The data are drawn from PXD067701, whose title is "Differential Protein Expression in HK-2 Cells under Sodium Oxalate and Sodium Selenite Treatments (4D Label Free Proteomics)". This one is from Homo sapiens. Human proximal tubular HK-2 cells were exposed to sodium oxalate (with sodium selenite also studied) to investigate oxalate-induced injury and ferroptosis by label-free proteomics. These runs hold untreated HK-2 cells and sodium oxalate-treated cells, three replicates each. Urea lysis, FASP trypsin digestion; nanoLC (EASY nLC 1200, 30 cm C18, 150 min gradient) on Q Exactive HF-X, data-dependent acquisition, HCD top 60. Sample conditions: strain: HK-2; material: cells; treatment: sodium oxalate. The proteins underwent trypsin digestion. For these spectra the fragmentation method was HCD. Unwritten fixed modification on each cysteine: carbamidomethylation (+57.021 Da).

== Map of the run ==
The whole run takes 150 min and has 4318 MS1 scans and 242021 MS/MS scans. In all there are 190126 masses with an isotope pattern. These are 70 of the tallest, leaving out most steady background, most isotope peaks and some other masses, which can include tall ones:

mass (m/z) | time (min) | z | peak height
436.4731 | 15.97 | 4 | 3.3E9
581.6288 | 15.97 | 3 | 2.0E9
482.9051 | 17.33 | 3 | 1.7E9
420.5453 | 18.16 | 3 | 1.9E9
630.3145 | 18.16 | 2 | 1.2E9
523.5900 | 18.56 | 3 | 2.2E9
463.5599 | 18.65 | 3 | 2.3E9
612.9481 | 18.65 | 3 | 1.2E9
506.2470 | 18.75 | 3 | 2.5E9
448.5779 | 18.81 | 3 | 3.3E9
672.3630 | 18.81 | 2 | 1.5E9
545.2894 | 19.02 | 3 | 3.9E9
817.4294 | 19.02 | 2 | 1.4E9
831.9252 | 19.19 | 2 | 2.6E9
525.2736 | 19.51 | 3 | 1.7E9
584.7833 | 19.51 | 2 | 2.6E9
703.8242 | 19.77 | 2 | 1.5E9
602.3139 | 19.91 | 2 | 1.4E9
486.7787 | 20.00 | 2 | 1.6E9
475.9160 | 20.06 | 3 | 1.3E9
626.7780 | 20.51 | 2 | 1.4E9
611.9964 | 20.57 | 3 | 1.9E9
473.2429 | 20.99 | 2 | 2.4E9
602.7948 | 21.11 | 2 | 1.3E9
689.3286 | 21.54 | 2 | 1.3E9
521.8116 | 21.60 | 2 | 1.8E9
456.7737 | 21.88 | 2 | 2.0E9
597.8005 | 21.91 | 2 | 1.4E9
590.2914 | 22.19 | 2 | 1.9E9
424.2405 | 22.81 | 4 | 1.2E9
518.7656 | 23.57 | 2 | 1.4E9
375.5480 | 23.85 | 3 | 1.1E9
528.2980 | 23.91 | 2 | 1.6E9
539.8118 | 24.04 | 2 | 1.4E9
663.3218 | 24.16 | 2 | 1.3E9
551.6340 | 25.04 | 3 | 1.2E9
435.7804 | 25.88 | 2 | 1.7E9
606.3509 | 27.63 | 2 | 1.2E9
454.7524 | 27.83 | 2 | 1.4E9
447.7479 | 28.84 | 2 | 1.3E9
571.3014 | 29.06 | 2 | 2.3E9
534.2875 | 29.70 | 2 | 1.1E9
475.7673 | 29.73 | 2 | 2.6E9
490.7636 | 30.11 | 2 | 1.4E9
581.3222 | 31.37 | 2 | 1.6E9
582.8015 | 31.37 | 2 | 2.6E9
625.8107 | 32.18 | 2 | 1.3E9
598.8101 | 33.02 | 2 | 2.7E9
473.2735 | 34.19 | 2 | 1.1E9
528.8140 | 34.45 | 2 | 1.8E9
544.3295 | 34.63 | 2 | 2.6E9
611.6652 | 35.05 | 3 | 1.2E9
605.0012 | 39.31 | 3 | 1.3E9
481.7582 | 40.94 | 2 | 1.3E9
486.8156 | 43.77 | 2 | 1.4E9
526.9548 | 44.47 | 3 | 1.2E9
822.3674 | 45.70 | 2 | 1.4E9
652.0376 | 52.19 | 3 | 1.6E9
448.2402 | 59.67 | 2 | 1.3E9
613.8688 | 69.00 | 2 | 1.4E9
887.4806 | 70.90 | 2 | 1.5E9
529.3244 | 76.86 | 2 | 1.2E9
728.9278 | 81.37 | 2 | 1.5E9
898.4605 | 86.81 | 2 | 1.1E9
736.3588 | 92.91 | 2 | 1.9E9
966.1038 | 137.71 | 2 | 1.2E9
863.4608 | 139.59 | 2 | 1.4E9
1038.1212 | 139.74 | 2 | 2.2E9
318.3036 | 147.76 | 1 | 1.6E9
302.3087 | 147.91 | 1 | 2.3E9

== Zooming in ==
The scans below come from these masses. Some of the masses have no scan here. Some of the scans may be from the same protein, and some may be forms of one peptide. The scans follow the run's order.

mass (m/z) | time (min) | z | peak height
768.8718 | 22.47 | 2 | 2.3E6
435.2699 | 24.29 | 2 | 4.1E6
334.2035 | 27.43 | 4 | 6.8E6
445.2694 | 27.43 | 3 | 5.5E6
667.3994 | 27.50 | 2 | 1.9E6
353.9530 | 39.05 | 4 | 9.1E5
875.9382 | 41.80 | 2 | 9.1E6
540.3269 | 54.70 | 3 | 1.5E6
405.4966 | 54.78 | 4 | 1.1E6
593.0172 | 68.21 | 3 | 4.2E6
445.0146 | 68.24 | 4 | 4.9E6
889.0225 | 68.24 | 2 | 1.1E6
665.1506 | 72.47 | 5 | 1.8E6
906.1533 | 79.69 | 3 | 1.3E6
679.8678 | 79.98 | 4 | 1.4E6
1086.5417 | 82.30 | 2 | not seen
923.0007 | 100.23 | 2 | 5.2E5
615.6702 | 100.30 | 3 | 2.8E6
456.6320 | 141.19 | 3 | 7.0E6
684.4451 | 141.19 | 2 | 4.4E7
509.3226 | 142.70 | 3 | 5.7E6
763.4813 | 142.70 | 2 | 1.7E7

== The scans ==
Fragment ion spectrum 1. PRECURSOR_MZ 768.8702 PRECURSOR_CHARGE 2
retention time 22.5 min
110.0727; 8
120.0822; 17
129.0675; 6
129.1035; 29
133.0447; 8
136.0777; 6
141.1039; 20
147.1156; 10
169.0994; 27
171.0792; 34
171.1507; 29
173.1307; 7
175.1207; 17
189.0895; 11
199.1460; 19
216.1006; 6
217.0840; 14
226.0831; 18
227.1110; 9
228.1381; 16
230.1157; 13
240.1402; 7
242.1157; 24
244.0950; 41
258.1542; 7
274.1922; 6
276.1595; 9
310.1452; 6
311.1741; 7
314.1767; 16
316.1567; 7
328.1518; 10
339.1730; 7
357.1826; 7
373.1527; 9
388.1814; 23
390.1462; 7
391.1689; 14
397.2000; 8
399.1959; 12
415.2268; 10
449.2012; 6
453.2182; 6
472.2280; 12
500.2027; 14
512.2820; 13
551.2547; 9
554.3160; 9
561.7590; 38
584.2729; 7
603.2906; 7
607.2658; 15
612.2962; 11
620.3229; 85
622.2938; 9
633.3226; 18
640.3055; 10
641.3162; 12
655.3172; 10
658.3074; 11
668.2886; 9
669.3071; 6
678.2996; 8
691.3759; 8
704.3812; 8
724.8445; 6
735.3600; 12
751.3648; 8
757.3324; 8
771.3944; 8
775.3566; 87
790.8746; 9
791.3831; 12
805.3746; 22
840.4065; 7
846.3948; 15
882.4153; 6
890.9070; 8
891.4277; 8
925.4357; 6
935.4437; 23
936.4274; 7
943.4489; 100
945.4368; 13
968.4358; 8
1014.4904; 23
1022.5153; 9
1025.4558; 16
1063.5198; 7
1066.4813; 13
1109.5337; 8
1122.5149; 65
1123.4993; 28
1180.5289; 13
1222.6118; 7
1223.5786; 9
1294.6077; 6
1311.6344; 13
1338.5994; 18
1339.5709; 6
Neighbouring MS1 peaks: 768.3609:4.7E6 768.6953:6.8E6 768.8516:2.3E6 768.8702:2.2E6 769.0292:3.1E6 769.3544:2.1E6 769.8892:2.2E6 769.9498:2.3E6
Peak labels: y1 (175.1207) | y3 (449.2012) | y5 (633.3226) | y7 (805.3746) | y8 (968.4358) | y9 (1025.4558) | y10 (1122.5149) | y10^2 (561.7590) | y11 (1223.5786) | y11^2 (612.2962) | y12 (1338.5994) | b2 (199.1460) | b3 (314.1767) | b4 (415.2268) | b5 (512.2820) | y11-H2O^2 (603.2906) | a2 (171.1507) | imm C(cam) (133.0447) | imm Y (136.0777)
Proposed sequence: VVDTPGYGDAINCR (high)

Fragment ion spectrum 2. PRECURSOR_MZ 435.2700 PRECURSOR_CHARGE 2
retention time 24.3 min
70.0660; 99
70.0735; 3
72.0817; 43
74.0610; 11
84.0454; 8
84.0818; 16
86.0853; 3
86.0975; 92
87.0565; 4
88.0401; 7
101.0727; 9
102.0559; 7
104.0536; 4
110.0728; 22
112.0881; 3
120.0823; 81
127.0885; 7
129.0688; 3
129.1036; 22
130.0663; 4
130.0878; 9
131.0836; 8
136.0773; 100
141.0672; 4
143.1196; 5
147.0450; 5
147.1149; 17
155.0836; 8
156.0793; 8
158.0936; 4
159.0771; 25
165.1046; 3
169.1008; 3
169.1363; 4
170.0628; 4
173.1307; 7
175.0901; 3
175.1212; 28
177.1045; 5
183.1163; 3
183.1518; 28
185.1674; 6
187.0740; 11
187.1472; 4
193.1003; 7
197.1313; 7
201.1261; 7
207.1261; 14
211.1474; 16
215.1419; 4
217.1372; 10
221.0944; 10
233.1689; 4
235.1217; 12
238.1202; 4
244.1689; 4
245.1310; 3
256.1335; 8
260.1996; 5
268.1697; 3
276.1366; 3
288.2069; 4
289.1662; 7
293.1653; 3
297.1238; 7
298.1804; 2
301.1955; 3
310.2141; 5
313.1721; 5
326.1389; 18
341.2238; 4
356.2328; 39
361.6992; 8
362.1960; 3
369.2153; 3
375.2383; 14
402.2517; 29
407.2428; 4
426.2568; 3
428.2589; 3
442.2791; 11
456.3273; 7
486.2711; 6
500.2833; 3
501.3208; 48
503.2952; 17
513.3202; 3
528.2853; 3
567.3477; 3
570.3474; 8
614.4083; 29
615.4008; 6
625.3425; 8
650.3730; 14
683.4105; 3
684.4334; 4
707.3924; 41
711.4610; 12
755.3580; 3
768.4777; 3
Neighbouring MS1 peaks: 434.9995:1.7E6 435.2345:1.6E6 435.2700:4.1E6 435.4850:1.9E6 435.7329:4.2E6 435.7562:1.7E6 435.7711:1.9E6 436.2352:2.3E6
Peak labels: y1 (175.1212) | y2 (289.1662) | y3 (402.2517) | y4 (501.3208) | y5 (614.4083) | y6 (711.4610) | y6^2 (356.2328) | y7 (768.4777) | b2 (159.0771) | b3 (256.1335) | b4 (369.2153) | y1-NH3 (158.0936) | b2-H2O (141.0672) | b3-H2O (238.1202) | a1 (74.0610) | a2 (131.0836) | a4 (341.2238) | prec-H2O^2 (426.2568) | internal-GPL (268.1697) | internal-PLV (310.2141) | imm P (70.0660) | imm V (72.0817) | imm L/I (86.0975) | imm N (87.0565) | imm R-NH3 (112.0881)
Proposed sequence: TGPLVLNR (high)

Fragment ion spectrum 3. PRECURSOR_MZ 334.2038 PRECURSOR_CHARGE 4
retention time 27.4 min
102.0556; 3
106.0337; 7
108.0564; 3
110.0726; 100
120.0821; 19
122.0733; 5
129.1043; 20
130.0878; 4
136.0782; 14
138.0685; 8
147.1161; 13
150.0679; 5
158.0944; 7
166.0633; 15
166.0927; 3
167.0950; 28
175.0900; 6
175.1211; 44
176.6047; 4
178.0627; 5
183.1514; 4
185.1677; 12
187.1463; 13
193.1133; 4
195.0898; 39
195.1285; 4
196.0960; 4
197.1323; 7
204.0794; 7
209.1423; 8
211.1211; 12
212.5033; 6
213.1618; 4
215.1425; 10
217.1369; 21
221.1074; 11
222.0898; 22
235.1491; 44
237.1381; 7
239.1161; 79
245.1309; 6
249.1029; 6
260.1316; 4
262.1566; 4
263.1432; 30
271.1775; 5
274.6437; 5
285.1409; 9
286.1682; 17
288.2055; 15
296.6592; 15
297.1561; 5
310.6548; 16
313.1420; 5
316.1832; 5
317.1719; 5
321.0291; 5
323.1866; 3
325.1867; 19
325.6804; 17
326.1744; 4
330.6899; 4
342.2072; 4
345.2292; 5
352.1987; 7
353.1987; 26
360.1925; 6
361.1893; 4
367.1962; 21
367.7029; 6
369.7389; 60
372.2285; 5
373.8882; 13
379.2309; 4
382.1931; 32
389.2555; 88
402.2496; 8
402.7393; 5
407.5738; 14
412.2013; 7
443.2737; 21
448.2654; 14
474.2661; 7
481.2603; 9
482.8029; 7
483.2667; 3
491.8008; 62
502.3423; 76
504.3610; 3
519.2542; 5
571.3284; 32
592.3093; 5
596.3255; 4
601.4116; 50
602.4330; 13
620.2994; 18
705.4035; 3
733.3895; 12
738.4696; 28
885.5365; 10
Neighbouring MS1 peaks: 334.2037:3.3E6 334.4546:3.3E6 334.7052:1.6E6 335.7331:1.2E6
Peak labels: y1 (175.1211) | y2 (288.2055) | y3 (389.2555) | y3^2 (195.1285) | y4 (502.3423) | y5 (601.4116) | y6 (738.4696) | y6^2 (369.7389) | y7 (885.5365) | y7^2 (443.2737) | y8^2 (491.8008) | y9^3 (373.8882) | y10^3 (407.5738) | b2 (215.1425) | b3 (352.1987) | b3^2 (176.6047) | b5 (596.3255) | b6 (733.3895) | b6^2 (367.1962) | b6^3 (245.1309) | y1-NH3 (158.0944) | y2-NH3 (271.1775) | y3-NH3 (372.2285) | y8-H2O^2 (482.8029) | b2-H2O (197.1323) | b10-H2O^2 (571.3284) | a2 (187.1463) | internal-VI-CO (185.1677) | internal-HV-CO (209.1423) | internal-TH-CO (211.1211) | internal-VI (213.1618) | internal-TH-H2O (221.1074) | internal-HV (237.1381) | internal-TH (239.1161) | internal-HPF (382.1931) | internal-PFHV (481.2603) | internal-HPFH (519.2542) | imm H (110.0726) | imm F (120.0821)
Proposed sequence: ITHPFHVITLR (high)

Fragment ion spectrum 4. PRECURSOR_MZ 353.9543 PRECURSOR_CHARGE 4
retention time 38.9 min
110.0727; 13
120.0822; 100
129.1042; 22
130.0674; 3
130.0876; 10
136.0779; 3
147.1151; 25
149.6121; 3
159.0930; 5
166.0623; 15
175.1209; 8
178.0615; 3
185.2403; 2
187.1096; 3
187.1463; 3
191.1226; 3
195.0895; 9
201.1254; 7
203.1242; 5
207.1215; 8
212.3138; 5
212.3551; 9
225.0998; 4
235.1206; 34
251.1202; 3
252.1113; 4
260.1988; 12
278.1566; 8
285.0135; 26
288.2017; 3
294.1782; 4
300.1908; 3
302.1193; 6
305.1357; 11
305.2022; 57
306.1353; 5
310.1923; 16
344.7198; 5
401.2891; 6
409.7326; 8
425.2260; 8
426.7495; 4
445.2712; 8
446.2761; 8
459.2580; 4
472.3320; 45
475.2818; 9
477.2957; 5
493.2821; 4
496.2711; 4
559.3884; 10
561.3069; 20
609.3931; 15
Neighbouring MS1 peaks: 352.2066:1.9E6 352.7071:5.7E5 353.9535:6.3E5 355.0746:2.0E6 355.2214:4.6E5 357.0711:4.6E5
Peak labels: y1 (147.1151) | y2 (278.1566) | y3 (425.2260) | y4 (496.2711) | b2 (195.0895) | b3 (252.1113) | b8^2 (409.7326) | y1-H2O (129.1042) | y1-NH3 (130.0876) | b5-H2O (475.2818) | imm H (110.0727) | imm F (120.0822)
Proposed sequence: GHGLKPLDVAFMK (high)

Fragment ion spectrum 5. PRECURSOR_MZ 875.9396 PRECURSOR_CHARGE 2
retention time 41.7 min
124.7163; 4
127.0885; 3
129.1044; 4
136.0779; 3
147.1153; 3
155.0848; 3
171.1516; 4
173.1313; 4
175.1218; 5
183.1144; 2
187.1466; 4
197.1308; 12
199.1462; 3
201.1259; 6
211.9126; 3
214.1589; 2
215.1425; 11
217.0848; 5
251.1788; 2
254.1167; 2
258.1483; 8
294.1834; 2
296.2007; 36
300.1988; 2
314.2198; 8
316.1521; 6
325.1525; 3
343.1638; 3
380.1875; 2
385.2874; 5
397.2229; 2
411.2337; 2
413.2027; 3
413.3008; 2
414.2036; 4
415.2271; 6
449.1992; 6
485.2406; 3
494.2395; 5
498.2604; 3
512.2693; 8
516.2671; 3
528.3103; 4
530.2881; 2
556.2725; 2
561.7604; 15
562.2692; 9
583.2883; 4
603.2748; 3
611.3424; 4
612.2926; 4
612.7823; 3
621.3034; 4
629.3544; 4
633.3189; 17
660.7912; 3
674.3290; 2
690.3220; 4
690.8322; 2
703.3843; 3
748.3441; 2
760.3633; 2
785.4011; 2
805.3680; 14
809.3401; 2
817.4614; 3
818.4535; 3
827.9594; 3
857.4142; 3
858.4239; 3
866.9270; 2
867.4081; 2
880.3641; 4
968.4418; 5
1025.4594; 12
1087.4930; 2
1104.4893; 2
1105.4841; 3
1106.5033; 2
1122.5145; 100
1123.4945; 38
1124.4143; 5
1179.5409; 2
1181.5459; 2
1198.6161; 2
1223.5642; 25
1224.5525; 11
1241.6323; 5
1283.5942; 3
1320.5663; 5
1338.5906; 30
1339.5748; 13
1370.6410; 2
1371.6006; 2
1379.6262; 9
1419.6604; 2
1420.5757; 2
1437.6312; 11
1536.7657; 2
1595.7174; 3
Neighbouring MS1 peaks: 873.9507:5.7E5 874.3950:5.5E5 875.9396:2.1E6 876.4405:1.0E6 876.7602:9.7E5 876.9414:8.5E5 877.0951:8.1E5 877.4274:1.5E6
Against scan 1, the neutral mass is about 214.14 Da heavier. Recurring here: that scan's y7, y8, y9, y10, y10^2, y11, y11^2 and y12. Moved by the same mass: scan 1's b3 to 528.3103 (b5 here), b4 to 629.3544 (b6 here).
Peak labels: y1 (175.1218) | y3 (449.1992) | y4 (562.2692) | y5 (633.3189) | y6 (748.3441) | y7 (805.3680) | y8 (968.4418) | y9 (1025.4594) | y10 (1122.5145) | y10^2 (561.7604) | y11 (1223.5642) | y11^2 (612.2926) | y12 (1338.5906) | y13 (1437.6312) | b2 (215.1425) | b5 (528.3103) | b6 (629.3544) | y10-H2O (1104.4893) | y10-NH3 (1105.4841) | y11-H2O^2 (603.2748) | y12-H2O (1320.5663) | y12-H2O^2 (660.7912) | y13-H2O (1419.6604) | y14-NH3^2 (760.3633) | b2-H2O (197.1308) | b3-H2O (296.2007) | b6-H2O (611.3424) | a2 (187.1466) | prec-H2O^2 (866.9270) | prec-NH3^2 (867.4081) | internal-PG-CO (127.0885) | internal-PG (155.0848) | internal-VV-CO (171.1516) | internal-TV-CO (173.1313) | internal-TV-H2O (183.1144) | internal-VV (199.1462) | internal-TV (201.1259) | internal-DT (217.0848) | internal-VDT (316.1521) | internal-DAIN (414.2036) | internal-TVVD (415.2271) | imm Y (136.0779)
Proposed sequence: LTVVDTPGYGDAINCR (high)

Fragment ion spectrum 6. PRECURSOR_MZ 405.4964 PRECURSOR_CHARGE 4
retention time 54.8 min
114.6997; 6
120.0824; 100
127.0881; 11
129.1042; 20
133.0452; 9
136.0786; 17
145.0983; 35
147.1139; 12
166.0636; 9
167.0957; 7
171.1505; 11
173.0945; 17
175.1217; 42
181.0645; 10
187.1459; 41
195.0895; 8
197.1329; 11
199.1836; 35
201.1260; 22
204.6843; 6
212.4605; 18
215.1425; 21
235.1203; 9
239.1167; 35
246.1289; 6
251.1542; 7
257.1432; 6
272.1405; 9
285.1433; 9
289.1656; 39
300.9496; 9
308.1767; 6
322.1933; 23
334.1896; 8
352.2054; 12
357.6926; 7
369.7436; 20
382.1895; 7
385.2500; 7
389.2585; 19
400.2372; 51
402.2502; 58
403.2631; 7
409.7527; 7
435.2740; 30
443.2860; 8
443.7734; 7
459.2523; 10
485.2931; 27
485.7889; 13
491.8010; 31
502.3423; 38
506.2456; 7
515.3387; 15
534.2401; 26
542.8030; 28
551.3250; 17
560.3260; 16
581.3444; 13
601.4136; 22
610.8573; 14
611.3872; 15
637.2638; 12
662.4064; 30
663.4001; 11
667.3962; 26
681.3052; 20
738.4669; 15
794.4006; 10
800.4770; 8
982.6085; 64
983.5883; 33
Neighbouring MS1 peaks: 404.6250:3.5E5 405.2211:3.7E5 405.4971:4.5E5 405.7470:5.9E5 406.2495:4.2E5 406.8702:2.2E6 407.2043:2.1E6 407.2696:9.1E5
Relative to scan 3, the neutral mass is about 285.17 Da heavier. Shared peaks include that scan's y1, y3, y4, y5, y6, y6^2 and y8^2.
Peak labels: y1 (175.1217) | y3 (389.2585) | y4 (502.3423) | y5 (601.4136) | y6 (738.4669) | y6^2 (369.7436) | y8 (982.6085) | y8^2 (491.8010) | y9^2 (560.3260) | y10^2 (610.8573) | y11^2 (667.3962) | b2 (173.0945) | y9-H2O^2 (551.3250) | a2 (145.0983) | internal-ITH-H2O (334.1896) | internal-ITH (352.2054) | internal-HPF (382.1895) | imm F (120.0824)
Proposed sequence: ATLITHPFHVITLR (high)

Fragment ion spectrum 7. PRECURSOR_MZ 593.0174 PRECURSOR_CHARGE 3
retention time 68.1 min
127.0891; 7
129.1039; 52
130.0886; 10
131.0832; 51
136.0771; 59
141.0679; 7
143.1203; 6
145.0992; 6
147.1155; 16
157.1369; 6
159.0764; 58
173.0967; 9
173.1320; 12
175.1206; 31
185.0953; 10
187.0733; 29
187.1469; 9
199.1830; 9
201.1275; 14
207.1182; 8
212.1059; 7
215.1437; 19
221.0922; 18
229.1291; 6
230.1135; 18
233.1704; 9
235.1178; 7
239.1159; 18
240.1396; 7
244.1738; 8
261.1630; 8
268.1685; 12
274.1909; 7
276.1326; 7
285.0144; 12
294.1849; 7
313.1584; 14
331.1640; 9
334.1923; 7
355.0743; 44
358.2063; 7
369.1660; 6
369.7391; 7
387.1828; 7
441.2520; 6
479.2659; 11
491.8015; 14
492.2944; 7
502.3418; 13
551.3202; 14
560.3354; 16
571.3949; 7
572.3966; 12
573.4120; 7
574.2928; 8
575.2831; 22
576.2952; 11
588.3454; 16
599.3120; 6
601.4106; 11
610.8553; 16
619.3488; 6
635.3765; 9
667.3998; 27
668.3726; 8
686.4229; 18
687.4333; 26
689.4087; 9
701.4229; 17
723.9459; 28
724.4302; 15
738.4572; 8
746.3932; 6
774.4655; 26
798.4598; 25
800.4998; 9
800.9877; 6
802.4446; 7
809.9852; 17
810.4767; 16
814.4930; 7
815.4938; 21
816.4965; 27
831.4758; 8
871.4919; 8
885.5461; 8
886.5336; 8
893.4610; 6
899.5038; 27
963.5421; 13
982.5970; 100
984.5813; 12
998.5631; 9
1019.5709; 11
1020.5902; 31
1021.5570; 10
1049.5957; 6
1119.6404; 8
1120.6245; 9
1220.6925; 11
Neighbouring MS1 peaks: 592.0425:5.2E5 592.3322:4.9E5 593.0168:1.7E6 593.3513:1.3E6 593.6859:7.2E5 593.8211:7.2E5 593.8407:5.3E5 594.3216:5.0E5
Relative to scan 6, this peptide measures about 158.07 Da heavier. The peaks in common include that scan's y5, y6, y6^2, y8, y8^2, y9^2, y10^2 and y11^2. Shifted by that mass: scan 6's b2 to 331.1640 (b4 here).
Peak labels: y1 (175.1206) | y4 (502.3418) | y5 (601.4106) | y6 (738.4572) | y6^2 (369.7391) | y7 (885.5461) | y8 (982.5970) | y8^2 (491.8015) | y9 (1119.6404) | y9^2 (560.3354) | y10 (1220.6925) | y10^2 (610.8553) | y11^2 (667.3998) | y12^2 (723.9459) | y13^2 (774.4655) | y14^2 (809.9852) | b2 (159.0764) | b3 (230.1135) | b4 (331.1640) | y9-H2O^2 (551.3202) | y14-H2O^2 (800.9877) | b2-H2O (141.0679) | b3-H2O (212.1059) | b4-H2O (313.1584) | b10-H2O (1021.5570) | a2 (131.0832)
Proposed sequence: SAATLITHPFHVITLR (high)

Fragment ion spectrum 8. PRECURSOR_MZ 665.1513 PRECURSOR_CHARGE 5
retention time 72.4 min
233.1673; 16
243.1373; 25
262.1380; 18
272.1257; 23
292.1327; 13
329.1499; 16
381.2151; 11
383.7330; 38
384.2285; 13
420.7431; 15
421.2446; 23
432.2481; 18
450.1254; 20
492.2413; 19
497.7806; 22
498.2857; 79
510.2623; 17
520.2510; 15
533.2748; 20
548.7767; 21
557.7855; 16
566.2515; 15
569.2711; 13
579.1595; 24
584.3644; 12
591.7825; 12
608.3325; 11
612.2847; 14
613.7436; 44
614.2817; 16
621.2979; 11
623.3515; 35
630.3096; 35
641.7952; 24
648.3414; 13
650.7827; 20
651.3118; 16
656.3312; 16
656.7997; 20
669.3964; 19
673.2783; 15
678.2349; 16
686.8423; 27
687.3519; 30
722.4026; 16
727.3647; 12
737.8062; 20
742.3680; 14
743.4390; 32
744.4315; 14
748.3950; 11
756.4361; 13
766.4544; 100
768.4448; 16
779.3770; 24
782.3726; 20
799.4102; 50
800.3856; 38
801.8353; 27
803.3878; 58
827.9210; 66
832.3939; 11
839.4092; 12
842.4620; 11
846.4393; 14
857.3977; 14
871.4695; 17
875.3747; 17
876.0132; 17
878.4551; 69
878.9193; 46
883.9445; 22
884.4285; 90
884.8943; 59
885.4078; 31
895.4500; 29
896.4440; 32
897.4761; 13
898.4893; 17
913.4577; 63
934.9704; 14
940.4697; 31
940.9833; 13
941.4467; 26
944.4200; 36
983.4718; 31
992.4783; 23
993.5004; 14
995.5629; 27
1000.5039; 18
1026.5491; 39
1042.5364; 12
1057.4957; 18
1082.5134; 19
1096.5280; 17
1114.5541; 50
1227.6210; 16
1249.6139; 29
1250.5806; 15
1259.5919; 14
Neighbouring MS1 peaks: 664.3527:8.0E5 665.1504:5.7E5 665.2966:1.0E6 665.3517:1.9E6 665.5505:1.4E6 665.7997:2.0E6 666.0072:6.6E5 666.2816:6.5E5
Peak labels: y5 (569.2711) | y7 (803.3878) | y9^2 (520.2510) | y10 (1096.5280) | y10^2 (548.7767) | y11 (1259.5919) | y11^2 (630.3096) | y12^2 (686.8423) | y14^2 (799.4102) | y14^3 (533.2748) | y15^2 (827.9210) | y17^2 (934.9704) | y18^2 (992.4783) | b2 (292.1327) | b8 (800.3856) | b9 (913.4577) | b10 (1026.5491) | b15^2 (727.3647) | y11-H2O^2 (621.2979) | y13-NH3^2 (742.3680) | y18-H2O^2 (983.4718) | b8-H2O (782.3726) | b9-H2O (895.4500) | b9-NH3 (896.4440) | internal-GVD (272.1257) | internal-GGVD (329.1499)
Proposed sequence: YQGHVGASLIVGGVDLTGPQLYGVHPHGSYSR (fairly high)

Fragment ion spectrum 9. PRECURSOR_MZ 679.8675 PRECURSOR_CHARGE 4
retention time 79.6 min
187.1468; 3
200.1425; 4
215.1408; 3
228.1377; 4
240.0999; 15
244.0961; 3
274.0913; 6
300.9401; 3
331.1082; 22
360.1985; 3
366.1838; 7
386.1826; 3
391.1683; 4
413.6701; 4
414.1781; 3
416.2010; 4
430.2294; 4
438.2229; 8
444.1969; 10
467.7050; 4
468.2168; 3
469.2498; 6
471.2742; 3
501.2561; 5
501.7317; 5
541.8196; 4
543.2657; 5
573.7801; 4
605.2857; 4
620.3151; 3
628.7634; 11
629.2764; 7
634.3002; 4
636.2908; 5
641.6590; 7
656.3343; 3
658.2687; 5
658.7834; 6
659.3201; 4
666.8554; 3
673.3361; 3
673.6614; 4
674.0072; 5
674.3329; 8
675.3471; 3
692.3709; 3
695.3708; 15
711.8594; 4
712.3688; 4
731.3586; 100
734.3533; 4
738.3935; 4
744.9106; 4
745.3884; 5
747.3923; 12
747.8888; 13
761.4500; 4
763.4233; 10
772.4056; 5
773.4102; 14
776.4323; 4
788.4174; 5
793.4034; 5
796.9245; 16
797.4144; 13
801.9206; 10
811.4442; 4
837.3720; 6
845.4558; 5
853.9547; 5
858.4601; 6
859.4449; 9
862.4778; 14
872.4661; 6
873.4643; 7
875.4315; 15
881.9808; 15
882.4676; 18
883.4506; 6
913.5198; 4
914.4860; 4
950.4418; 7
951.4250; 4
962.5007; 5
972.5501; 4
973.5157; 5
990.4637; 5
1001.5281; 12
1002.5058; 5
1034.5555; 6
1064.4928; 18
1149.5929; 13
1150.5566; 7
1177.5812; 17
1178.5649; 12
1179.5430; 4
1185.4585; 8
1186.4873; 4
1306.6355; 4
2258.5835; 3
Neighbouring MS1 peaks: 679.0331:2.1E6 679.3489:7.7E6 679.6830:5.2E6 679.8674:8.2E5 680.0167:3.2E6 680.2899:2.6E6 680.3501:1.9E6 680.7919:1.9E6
Peak labels: y7 (761.4500) | y12^2 (666.8554) | y13^2 (695.3708) | y14^2 (744.9106) | y15^2 (801.9206) | y16^2 (858.4601) | b6 (674.3329) | b7 (773.4102) | b8 (872.4661) | b9 (1001.5281) | b9^2 (501.2561) | b16^2 (859.4449) | y8-NH3 (845.4558) | y15-NH3^2 (793.4034) | y17-NH3^2 (914.4860) | b6-H2O (656.3343) | b14-H2O^2 (712.3688) | a9 (973.5157) | prec-H2O^4 (675.3471)
Proposed sequence: RPTMSTVVELNVGGEFHTTTLGTLR (fairly high)

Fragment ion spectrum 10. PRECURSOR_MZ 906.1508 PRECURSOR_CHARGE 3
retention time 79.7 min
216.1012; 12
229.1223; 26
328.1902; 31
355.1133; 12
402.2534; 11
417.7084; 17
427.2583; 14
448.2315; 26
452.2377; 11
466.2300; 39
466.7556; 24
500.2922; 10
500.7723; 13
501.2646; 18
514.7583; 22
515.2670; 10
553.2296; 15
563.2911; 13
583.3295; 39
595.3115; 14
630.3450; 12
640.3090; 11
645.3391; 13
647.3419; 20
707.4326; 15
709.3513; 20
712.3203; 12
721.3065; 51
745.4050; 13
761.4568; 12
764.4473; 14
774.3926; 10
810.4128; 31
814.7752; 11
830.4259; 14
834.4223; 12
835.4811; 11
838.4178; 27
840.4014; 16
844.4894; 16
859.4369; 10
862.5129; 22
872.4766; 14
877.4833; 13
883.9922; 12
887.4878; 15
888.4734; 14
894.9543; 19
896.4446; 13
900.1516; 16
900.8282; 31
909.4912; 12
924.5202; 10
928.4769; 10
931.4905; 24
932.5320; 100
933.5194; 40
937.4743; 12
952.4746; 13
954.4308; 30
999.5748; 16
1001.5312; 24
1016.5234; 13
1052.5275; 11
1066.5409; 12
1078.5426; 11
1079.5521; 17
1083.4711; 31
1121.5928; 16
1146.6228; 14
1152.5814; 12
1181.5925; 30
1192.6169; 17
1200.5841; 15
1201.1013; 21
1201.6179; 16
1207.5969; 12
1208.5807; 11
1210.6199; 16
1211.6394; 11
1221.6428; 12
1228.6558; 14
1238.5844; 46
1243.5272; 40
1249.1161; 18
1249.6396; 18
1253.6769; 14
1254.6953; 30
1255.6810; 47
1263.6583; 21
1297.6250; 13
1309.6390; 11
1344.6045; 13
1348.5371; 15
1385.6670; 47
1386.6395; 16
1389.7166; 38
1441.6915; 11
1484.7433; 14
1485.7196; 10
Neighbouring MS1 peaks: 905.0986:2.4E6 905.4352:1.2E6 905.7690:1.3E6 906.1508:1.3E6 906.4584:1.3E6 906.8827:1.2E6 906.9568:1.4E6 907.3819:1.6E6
Same neutral mass as scan 9, in a different charge state and at about the same time. Shared peaks include that scan's b8, b9, b9^2, b16^2 and y7.
Peak labels: y7 (761.4568) | y8 (862.5129) | y9 (999.5748) | y9^2 (500.2922) | y10 (1146.6228) | y13 (1389.7166) | y22^2 (1181.5925) | b8 (872.4766) | b9 (1001.5312) | b9^2 (501.2646) | b11 (1228.6558) | b16^2 (859.4369) | b20^2 (1079.5521) | y8-H2O (844.4894) | b11-H2O (1210.6199) | b11-NH3 (1211.6394) | prec-H2O^3 (900.1516)
Proposed sequence: RPTMSTVVELNVGGEFHTTTLGTLR (fairly high)

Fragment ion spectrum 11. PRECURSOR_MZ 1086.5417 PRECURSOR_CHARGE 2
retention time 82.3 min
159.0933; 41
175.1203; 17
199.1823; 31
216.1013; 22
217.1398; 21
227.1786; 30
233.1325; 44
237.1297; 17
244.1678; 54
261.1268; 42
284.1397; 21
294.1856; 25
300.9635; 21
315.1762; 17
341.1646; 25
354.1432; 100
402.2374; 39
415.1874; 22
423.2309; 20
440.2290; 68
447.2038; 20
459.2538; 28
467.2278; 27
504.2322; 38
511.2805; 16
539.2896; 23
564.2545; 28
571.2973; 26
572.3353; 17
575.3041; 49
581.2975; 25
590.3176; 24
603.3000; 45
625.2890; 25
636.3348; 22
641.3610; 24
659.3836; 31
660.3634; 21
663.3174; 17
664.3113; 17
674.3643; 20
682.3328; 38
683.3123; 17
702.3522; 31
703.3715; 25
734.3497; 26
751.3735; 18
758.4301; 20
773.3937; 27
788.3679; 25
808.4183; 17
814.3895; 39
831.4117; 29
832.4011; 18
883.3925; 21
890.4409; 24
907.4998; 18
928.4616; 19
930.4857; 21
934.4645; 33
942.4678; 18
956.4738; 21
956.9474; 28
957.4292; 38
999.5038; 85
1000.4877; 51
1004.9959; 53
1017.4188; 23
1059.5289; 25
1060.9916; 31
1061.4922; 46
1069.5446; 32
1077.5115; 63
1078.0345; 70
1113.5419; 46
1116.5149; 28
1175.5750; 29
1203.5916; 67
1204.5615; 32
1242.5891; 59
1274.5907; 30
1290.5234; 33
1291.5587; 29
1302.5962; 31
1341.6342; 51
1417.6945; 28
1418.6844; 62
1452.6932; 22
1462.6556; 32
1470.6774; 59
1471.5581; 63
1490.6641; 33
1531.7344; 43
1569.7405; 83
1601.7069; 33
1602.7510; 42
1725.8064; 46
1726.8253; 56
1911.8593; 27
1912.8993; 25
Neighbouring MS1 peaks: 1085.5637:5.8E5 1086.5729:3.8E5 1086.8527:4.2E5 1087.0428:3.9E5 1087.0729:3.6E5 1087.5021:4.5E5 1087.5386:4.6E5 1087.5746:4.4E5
Peak labels: y5 (636.3348) | y6 (773.3937) | y8 (999.5038) | y9 (1113.5419) | y10 (1242.5891) | y11 (1341.6342) | y12 (1470.6774) | y13 (1569.7405) | y16^2 (956.4738) | y17^2 (1004.9959) | b2 (261.1268) | b3 (447.2038) | b4 (504.2322) | b5 (603.3000) | b6 (702.3522) | b7 (831.4117) | b8 (930.4857) | b9 (1059.5289) | b15^2 (883.3925) | b16 (1912.8993) | b16^2 (956.9474) | y12-H2O (1452.6932) | a2 (233.1325) | a5 (575.3041) | prec-H2O^2 (1077.5115) | prec-NH3^2 (1078.0345) | internal-PWG (341.1646) | imm W (159.0933)
Proposed sequence: YPWGVVEVENPEHNDFLK (high)

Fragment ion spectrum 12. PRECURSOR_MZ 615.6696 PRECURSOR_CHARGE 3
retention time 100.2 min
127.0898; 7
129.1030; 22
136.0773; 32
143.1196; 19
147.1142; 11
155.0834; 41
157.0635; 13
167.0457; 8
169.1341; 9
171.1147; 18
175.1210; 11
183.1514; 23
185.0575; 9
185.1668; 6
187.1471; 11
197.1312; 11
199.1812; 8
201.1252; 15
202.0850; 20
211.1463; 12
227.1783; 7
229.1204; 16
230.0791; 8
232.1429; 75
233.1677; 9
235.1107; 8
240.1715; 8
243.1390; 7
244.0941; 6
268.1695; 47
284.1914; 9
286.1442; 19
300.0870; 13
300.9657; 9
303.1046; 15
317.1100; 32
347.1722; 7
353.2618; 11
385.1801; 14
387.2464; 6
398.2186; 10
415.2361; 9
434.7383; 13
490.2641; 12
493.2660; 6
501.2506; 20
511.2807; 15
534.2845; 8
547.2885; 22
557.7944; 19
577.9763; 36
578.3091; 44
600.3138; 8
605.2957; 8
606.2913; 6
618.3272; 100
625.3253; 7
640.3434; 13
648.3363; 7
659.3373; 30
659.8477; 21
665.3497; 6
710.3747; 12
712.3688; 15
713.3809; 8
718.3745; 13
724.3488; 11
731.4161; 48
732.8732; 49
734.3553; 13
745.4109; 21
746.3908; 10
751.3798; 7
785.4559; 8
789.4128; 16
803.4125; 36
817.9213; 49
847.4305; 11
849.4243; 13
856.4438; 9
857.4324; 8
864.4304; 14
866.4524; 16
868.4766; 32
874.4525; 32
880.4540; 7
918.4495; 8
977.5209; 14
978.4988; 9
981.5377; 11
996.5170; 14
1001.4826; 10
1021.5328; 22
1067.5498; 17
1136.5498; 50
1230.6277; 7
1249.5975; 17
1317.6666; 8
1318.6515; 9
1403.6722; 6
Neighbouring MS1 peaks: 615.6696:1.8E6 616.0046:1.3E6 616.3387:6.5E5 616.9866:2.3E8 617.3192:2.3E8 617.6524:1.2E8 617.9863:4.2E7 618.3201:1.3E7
Peak labels: y1 (175.1210) | y2 (232.1429) | y3 (347.1722) | y5 (547.2885) | y6 (618.3272) | y7 (731.4161) | y8 (868.4766) | y8^2 (434.7383) | y9 (996.5170) | y10^2 (534.2845) | y11 (1230.6277) | y12 (1317.6666) | y12^2 (659.3373) | y13^2 (732.8732) | y14^2 (789.4128) | y15^2 (817.9213) | y16^2 (866.4524) | b2 (211.1463) | b3 (268.1695) | b9 (977.5209) | b10^2 (557.7944) | y6-H2O (600.3138) | y9-NH3^2 (490.2641) | y13-NH3^2 (724.3488) | a2 (183.1514) | a3 (240.1715) | internal-GL-CO (143.1196) | internal-PG (155.0834) | internal-GL (171.1147) | internal-SI (201.1252) | internal-ID (229.1204) | internal-FS (235.1107) | internal-IDG (286.1442) | internal-PGLF (415.2361) | imm Y (136.0773)
Proposed sequence: LPGLFSYAQHIASIDGR (high)

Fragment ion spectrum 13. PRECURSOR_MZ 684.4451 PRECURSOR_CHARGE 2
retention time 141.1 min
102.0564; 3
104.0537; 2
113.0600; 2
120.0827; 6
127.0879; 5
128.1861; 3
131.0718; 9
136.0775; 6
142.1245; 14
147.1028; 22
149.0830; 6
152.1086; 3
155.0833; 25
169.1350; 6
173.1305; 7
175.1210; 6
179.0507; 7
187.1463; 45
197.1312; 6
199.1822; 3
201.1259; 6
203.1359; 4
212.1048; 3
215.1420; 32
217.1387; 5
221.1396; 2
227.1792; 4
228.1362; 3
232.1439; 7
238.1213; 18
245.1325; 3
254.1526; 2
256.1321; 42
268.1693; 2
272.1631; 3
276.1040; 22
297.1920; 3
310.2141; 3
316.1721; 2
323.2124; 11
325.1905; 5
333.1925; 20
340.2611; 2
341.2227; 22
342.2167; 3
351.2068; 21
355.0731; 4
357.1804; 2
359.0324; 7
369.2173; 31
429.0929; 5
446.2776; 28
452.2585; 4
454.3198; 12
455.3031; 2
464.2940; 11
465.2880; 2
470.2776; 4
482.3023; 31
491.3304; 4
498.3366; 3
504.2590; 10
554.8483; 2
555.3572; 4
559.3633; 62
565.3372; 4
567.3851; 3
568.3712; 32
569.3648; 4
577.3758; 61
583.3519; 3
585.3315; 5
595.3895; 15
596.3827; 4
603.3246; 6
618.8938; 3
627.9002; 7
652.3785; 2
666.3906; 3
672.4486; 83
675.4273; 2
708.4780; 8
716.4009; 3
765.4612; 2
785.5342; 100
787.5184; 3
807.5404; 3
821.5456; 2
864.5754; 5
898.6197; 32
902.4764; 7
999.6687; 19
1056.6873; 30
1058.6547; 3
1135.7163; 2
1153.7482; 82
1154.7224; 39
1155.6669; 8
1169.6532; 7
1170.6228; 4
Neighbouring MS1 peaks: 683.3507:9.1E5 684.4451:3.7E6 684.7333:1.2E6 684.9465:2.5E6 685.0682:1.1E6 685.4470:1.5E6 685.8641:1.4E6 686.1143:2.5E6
Peak labels: y1 (175.1210) | y2 (232.1439) | y3 (333.1925) | y4 (446.2776) | y5 (559.3633) | y6 (672.4486) | y7 (785.5342) | y8 (898.6197) | y9 (999.6687) | y10 (1056.6873) | y11 (1153.7482) | y11^2 (577.3758) | y12^2 (627.9002) | b2 (215.1420) | b4 (369.2173) | b6 (583.3519) | y9-H2O^2 (491.3304) | y11-H2O^2 (568.3712) | y12-H2O^2 (618.8938) | b2-H2O (197.1312) | b4-H2O (351.2068) | b5-H2O (452.2585) | b6-H2O (565.3372) | a2 (187.1463) | a4 (341.2227) | a6 (555.3572) | internal-PG-CO (127.0879) | internal-PG (155.0833) | internal-IL-CO (199.1822) | internal-IL (227.1792) | internal-TPG-H2O (238.1213) | internal-GTI-H2O (254.1526) | internal-TPG (256.1321) | internal-GTI (272.1631) | internal-ILI (340.2611) | internal-TPGT (357.1804) | internal-PGTIL (482.3023) | internal-PGTILI (595.3895)
Proposed sequence: ITPGTILIILTGR (high)

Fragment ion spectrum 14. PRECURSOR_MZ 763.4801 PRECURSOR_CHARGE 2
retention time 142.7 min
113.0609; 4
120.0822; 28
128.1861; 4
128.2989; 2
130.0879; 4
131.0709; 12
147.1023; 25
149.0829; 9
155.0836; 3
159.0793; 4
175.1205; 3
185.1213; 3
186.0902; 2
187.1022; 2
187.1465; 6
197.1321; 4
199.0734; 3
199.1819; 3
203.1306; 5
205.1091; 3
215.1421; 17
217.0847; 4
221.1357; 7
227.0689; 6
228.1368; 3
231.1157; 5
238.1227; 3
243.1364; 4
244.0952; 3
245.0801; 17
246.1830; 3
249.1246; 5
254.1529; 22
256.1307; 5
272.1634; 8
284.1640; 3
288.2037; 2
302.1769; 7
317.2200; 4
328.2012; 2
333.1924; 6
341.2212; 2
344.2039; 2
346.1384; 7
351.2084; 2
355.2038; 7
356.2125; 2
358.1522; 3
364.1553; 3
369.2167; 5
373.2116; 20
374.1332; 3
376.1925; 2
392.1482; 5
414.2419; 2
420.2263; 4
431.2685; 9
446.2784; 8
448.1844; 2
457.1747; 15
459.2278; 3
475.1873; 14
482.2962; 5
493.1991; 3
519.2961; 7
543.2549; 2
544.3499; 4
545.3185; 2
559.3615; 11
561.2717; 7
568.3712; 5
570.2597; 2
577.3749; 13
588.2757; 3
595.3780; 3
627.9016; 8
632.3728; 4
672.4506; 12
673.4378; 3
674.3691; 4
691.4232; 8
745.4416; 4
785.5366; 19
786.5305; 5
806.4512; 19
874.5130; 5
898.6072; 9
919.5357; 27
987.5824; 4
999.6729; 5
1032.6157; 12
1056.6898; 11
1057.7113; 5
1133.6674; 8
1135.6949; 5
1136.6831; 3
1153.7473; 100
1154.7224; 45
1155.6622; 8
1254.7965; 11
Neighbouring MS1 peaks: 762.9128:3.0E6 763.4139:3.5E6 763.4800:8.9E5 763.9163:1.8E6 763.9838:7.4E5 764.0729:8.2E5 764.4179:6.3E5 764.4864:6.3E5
Against scan 13, the neutral mass is about 158.07 Da heavier. The peaks in common include that scan's y6, y7, y8, y9, y10, y11, y11^2 and y12^2. Shifted by that mass: scan 13's b2 to 373.2116 (b4 here).
Peak labels: y1 (175.1205) | y3 (333.1924) | y4 (446.2784) | y5 (559.3615) | y6 (672.4506) | y7 (785.5366) | y8 (898.6072) | y9 (999.6729) | y10 (1056.6898) | y11 (1153.7473) | y11^2 (577.3749) | y12 (1254.7965) | y12^2 (627.9016) | b2 (159.0793) | b3 (272.1634) | b4 (373.2116) | y11-H2O^2 (568.3712) | b3-H2O (254.1529) | b4-H2O (355.2038) | internal-TPG-H2O (238.1227) | internal-TPG (256.1307) | internal-SIT-H2O (284.1640) | internal-SIT (302.1769) | internal-ITPG (369.2167)
Proposed sequence: ASITPGTILIILTGR (high)
Probable co-eluting peptide: EDFTLLDFINAVK [z=2] - b2 (245.0801) | y2 (246.1830) | y3 (317.2200) | b3 (392.1482) | y4 (431.2685) | b4 (493.1991) | y5 (544.3499) | y6 (691.4232) | y7 (806.4512) | y8 (919.5357) | y9 (1032.6157) | y10 (1133.6674)

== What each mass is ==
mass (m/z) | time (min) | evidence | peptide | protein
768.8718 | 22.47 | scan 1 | VVDTPGYGDAINCR | SEPTIN2
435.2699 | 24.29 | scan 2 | TGPLVLNR | RPL6
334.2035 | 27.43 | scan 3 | ITHPFHVITLR | MTCH2
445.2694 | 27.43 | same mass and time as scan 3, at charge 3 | ITHPFHVITLR | MTCH2
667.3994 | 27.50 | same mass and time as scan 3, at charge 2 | ITHPFHVITLR | MTCH2
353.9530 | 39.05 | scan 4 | GHGLKPLDVAFMK | SEPTIN2
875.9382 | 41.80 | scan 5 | LTVVDTPGYGDAINCR | SEPTIN2
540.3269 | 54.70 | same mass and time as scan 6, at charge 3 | ATLITHPFHVITLR | MTCH2
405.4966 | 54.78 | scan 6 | ATLITHPFHVITLR | MTCH2
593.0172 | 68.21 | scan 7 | SAATLITHPFHVITLR | MTCH2
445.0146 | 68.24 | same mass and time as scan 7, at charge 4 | SAATLITHPFHVITLR | MTCH2
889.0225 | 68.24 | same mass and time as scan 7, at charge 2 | SAATLITHPFHVITLR | MTCH2
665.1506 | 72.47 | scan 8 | YQGHVGASLIVGGVDLTGPQLYGVHPHGSYSR | PSMB10
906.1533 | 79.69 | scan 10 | RPTMSTVVELNVGGEFHTTTLGTLR | KCTD14
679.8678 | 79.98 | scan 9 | RPTMSTVVELNVGGEFHTTTLGTLR | KCTD14
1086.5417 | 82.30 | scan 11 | YPWGVVEVENPEHNDFLK | SEPTIN2
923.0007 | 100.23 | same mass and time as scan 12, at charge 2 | LPGLFSYAQHIASIDGR | MTCH2
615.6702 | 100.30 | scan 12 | LPGLFSYAQHIASIDGR | MTCH2
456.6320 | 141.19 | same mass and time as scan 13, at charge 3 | ITPGTILIILTGR | RPL6
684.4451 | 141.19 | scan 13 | ITPGTILIILTGR | RPL6
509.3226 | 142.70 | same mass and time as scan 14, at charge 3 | ASITPGTILIILTGR | RPL6
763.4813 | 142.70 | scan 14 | ASITPGTILIILTGR | RPL6

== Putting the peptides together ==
- Scans 1, 4, 5 and 11: 4 peptides of Septin-2 (SEPTIN2, Q15019). These scans cover residues 97-112, 157-169 and 258-275 of its 361 residues.
- Scans 2, 13 and 14: 3 peptides of Large ribosomal subunit protein eL6 (RPL6, Q02878). These scans cover residues 142-156 and 176-183 of its 288 residues.
- Scans 3, 6, 7 and 12: 4 peptides of Mitochondrial carrier homolog 2 (MTCH2, Q9Y6C9). These scans cover residues 51-67 and 132-147 of its 303 residues.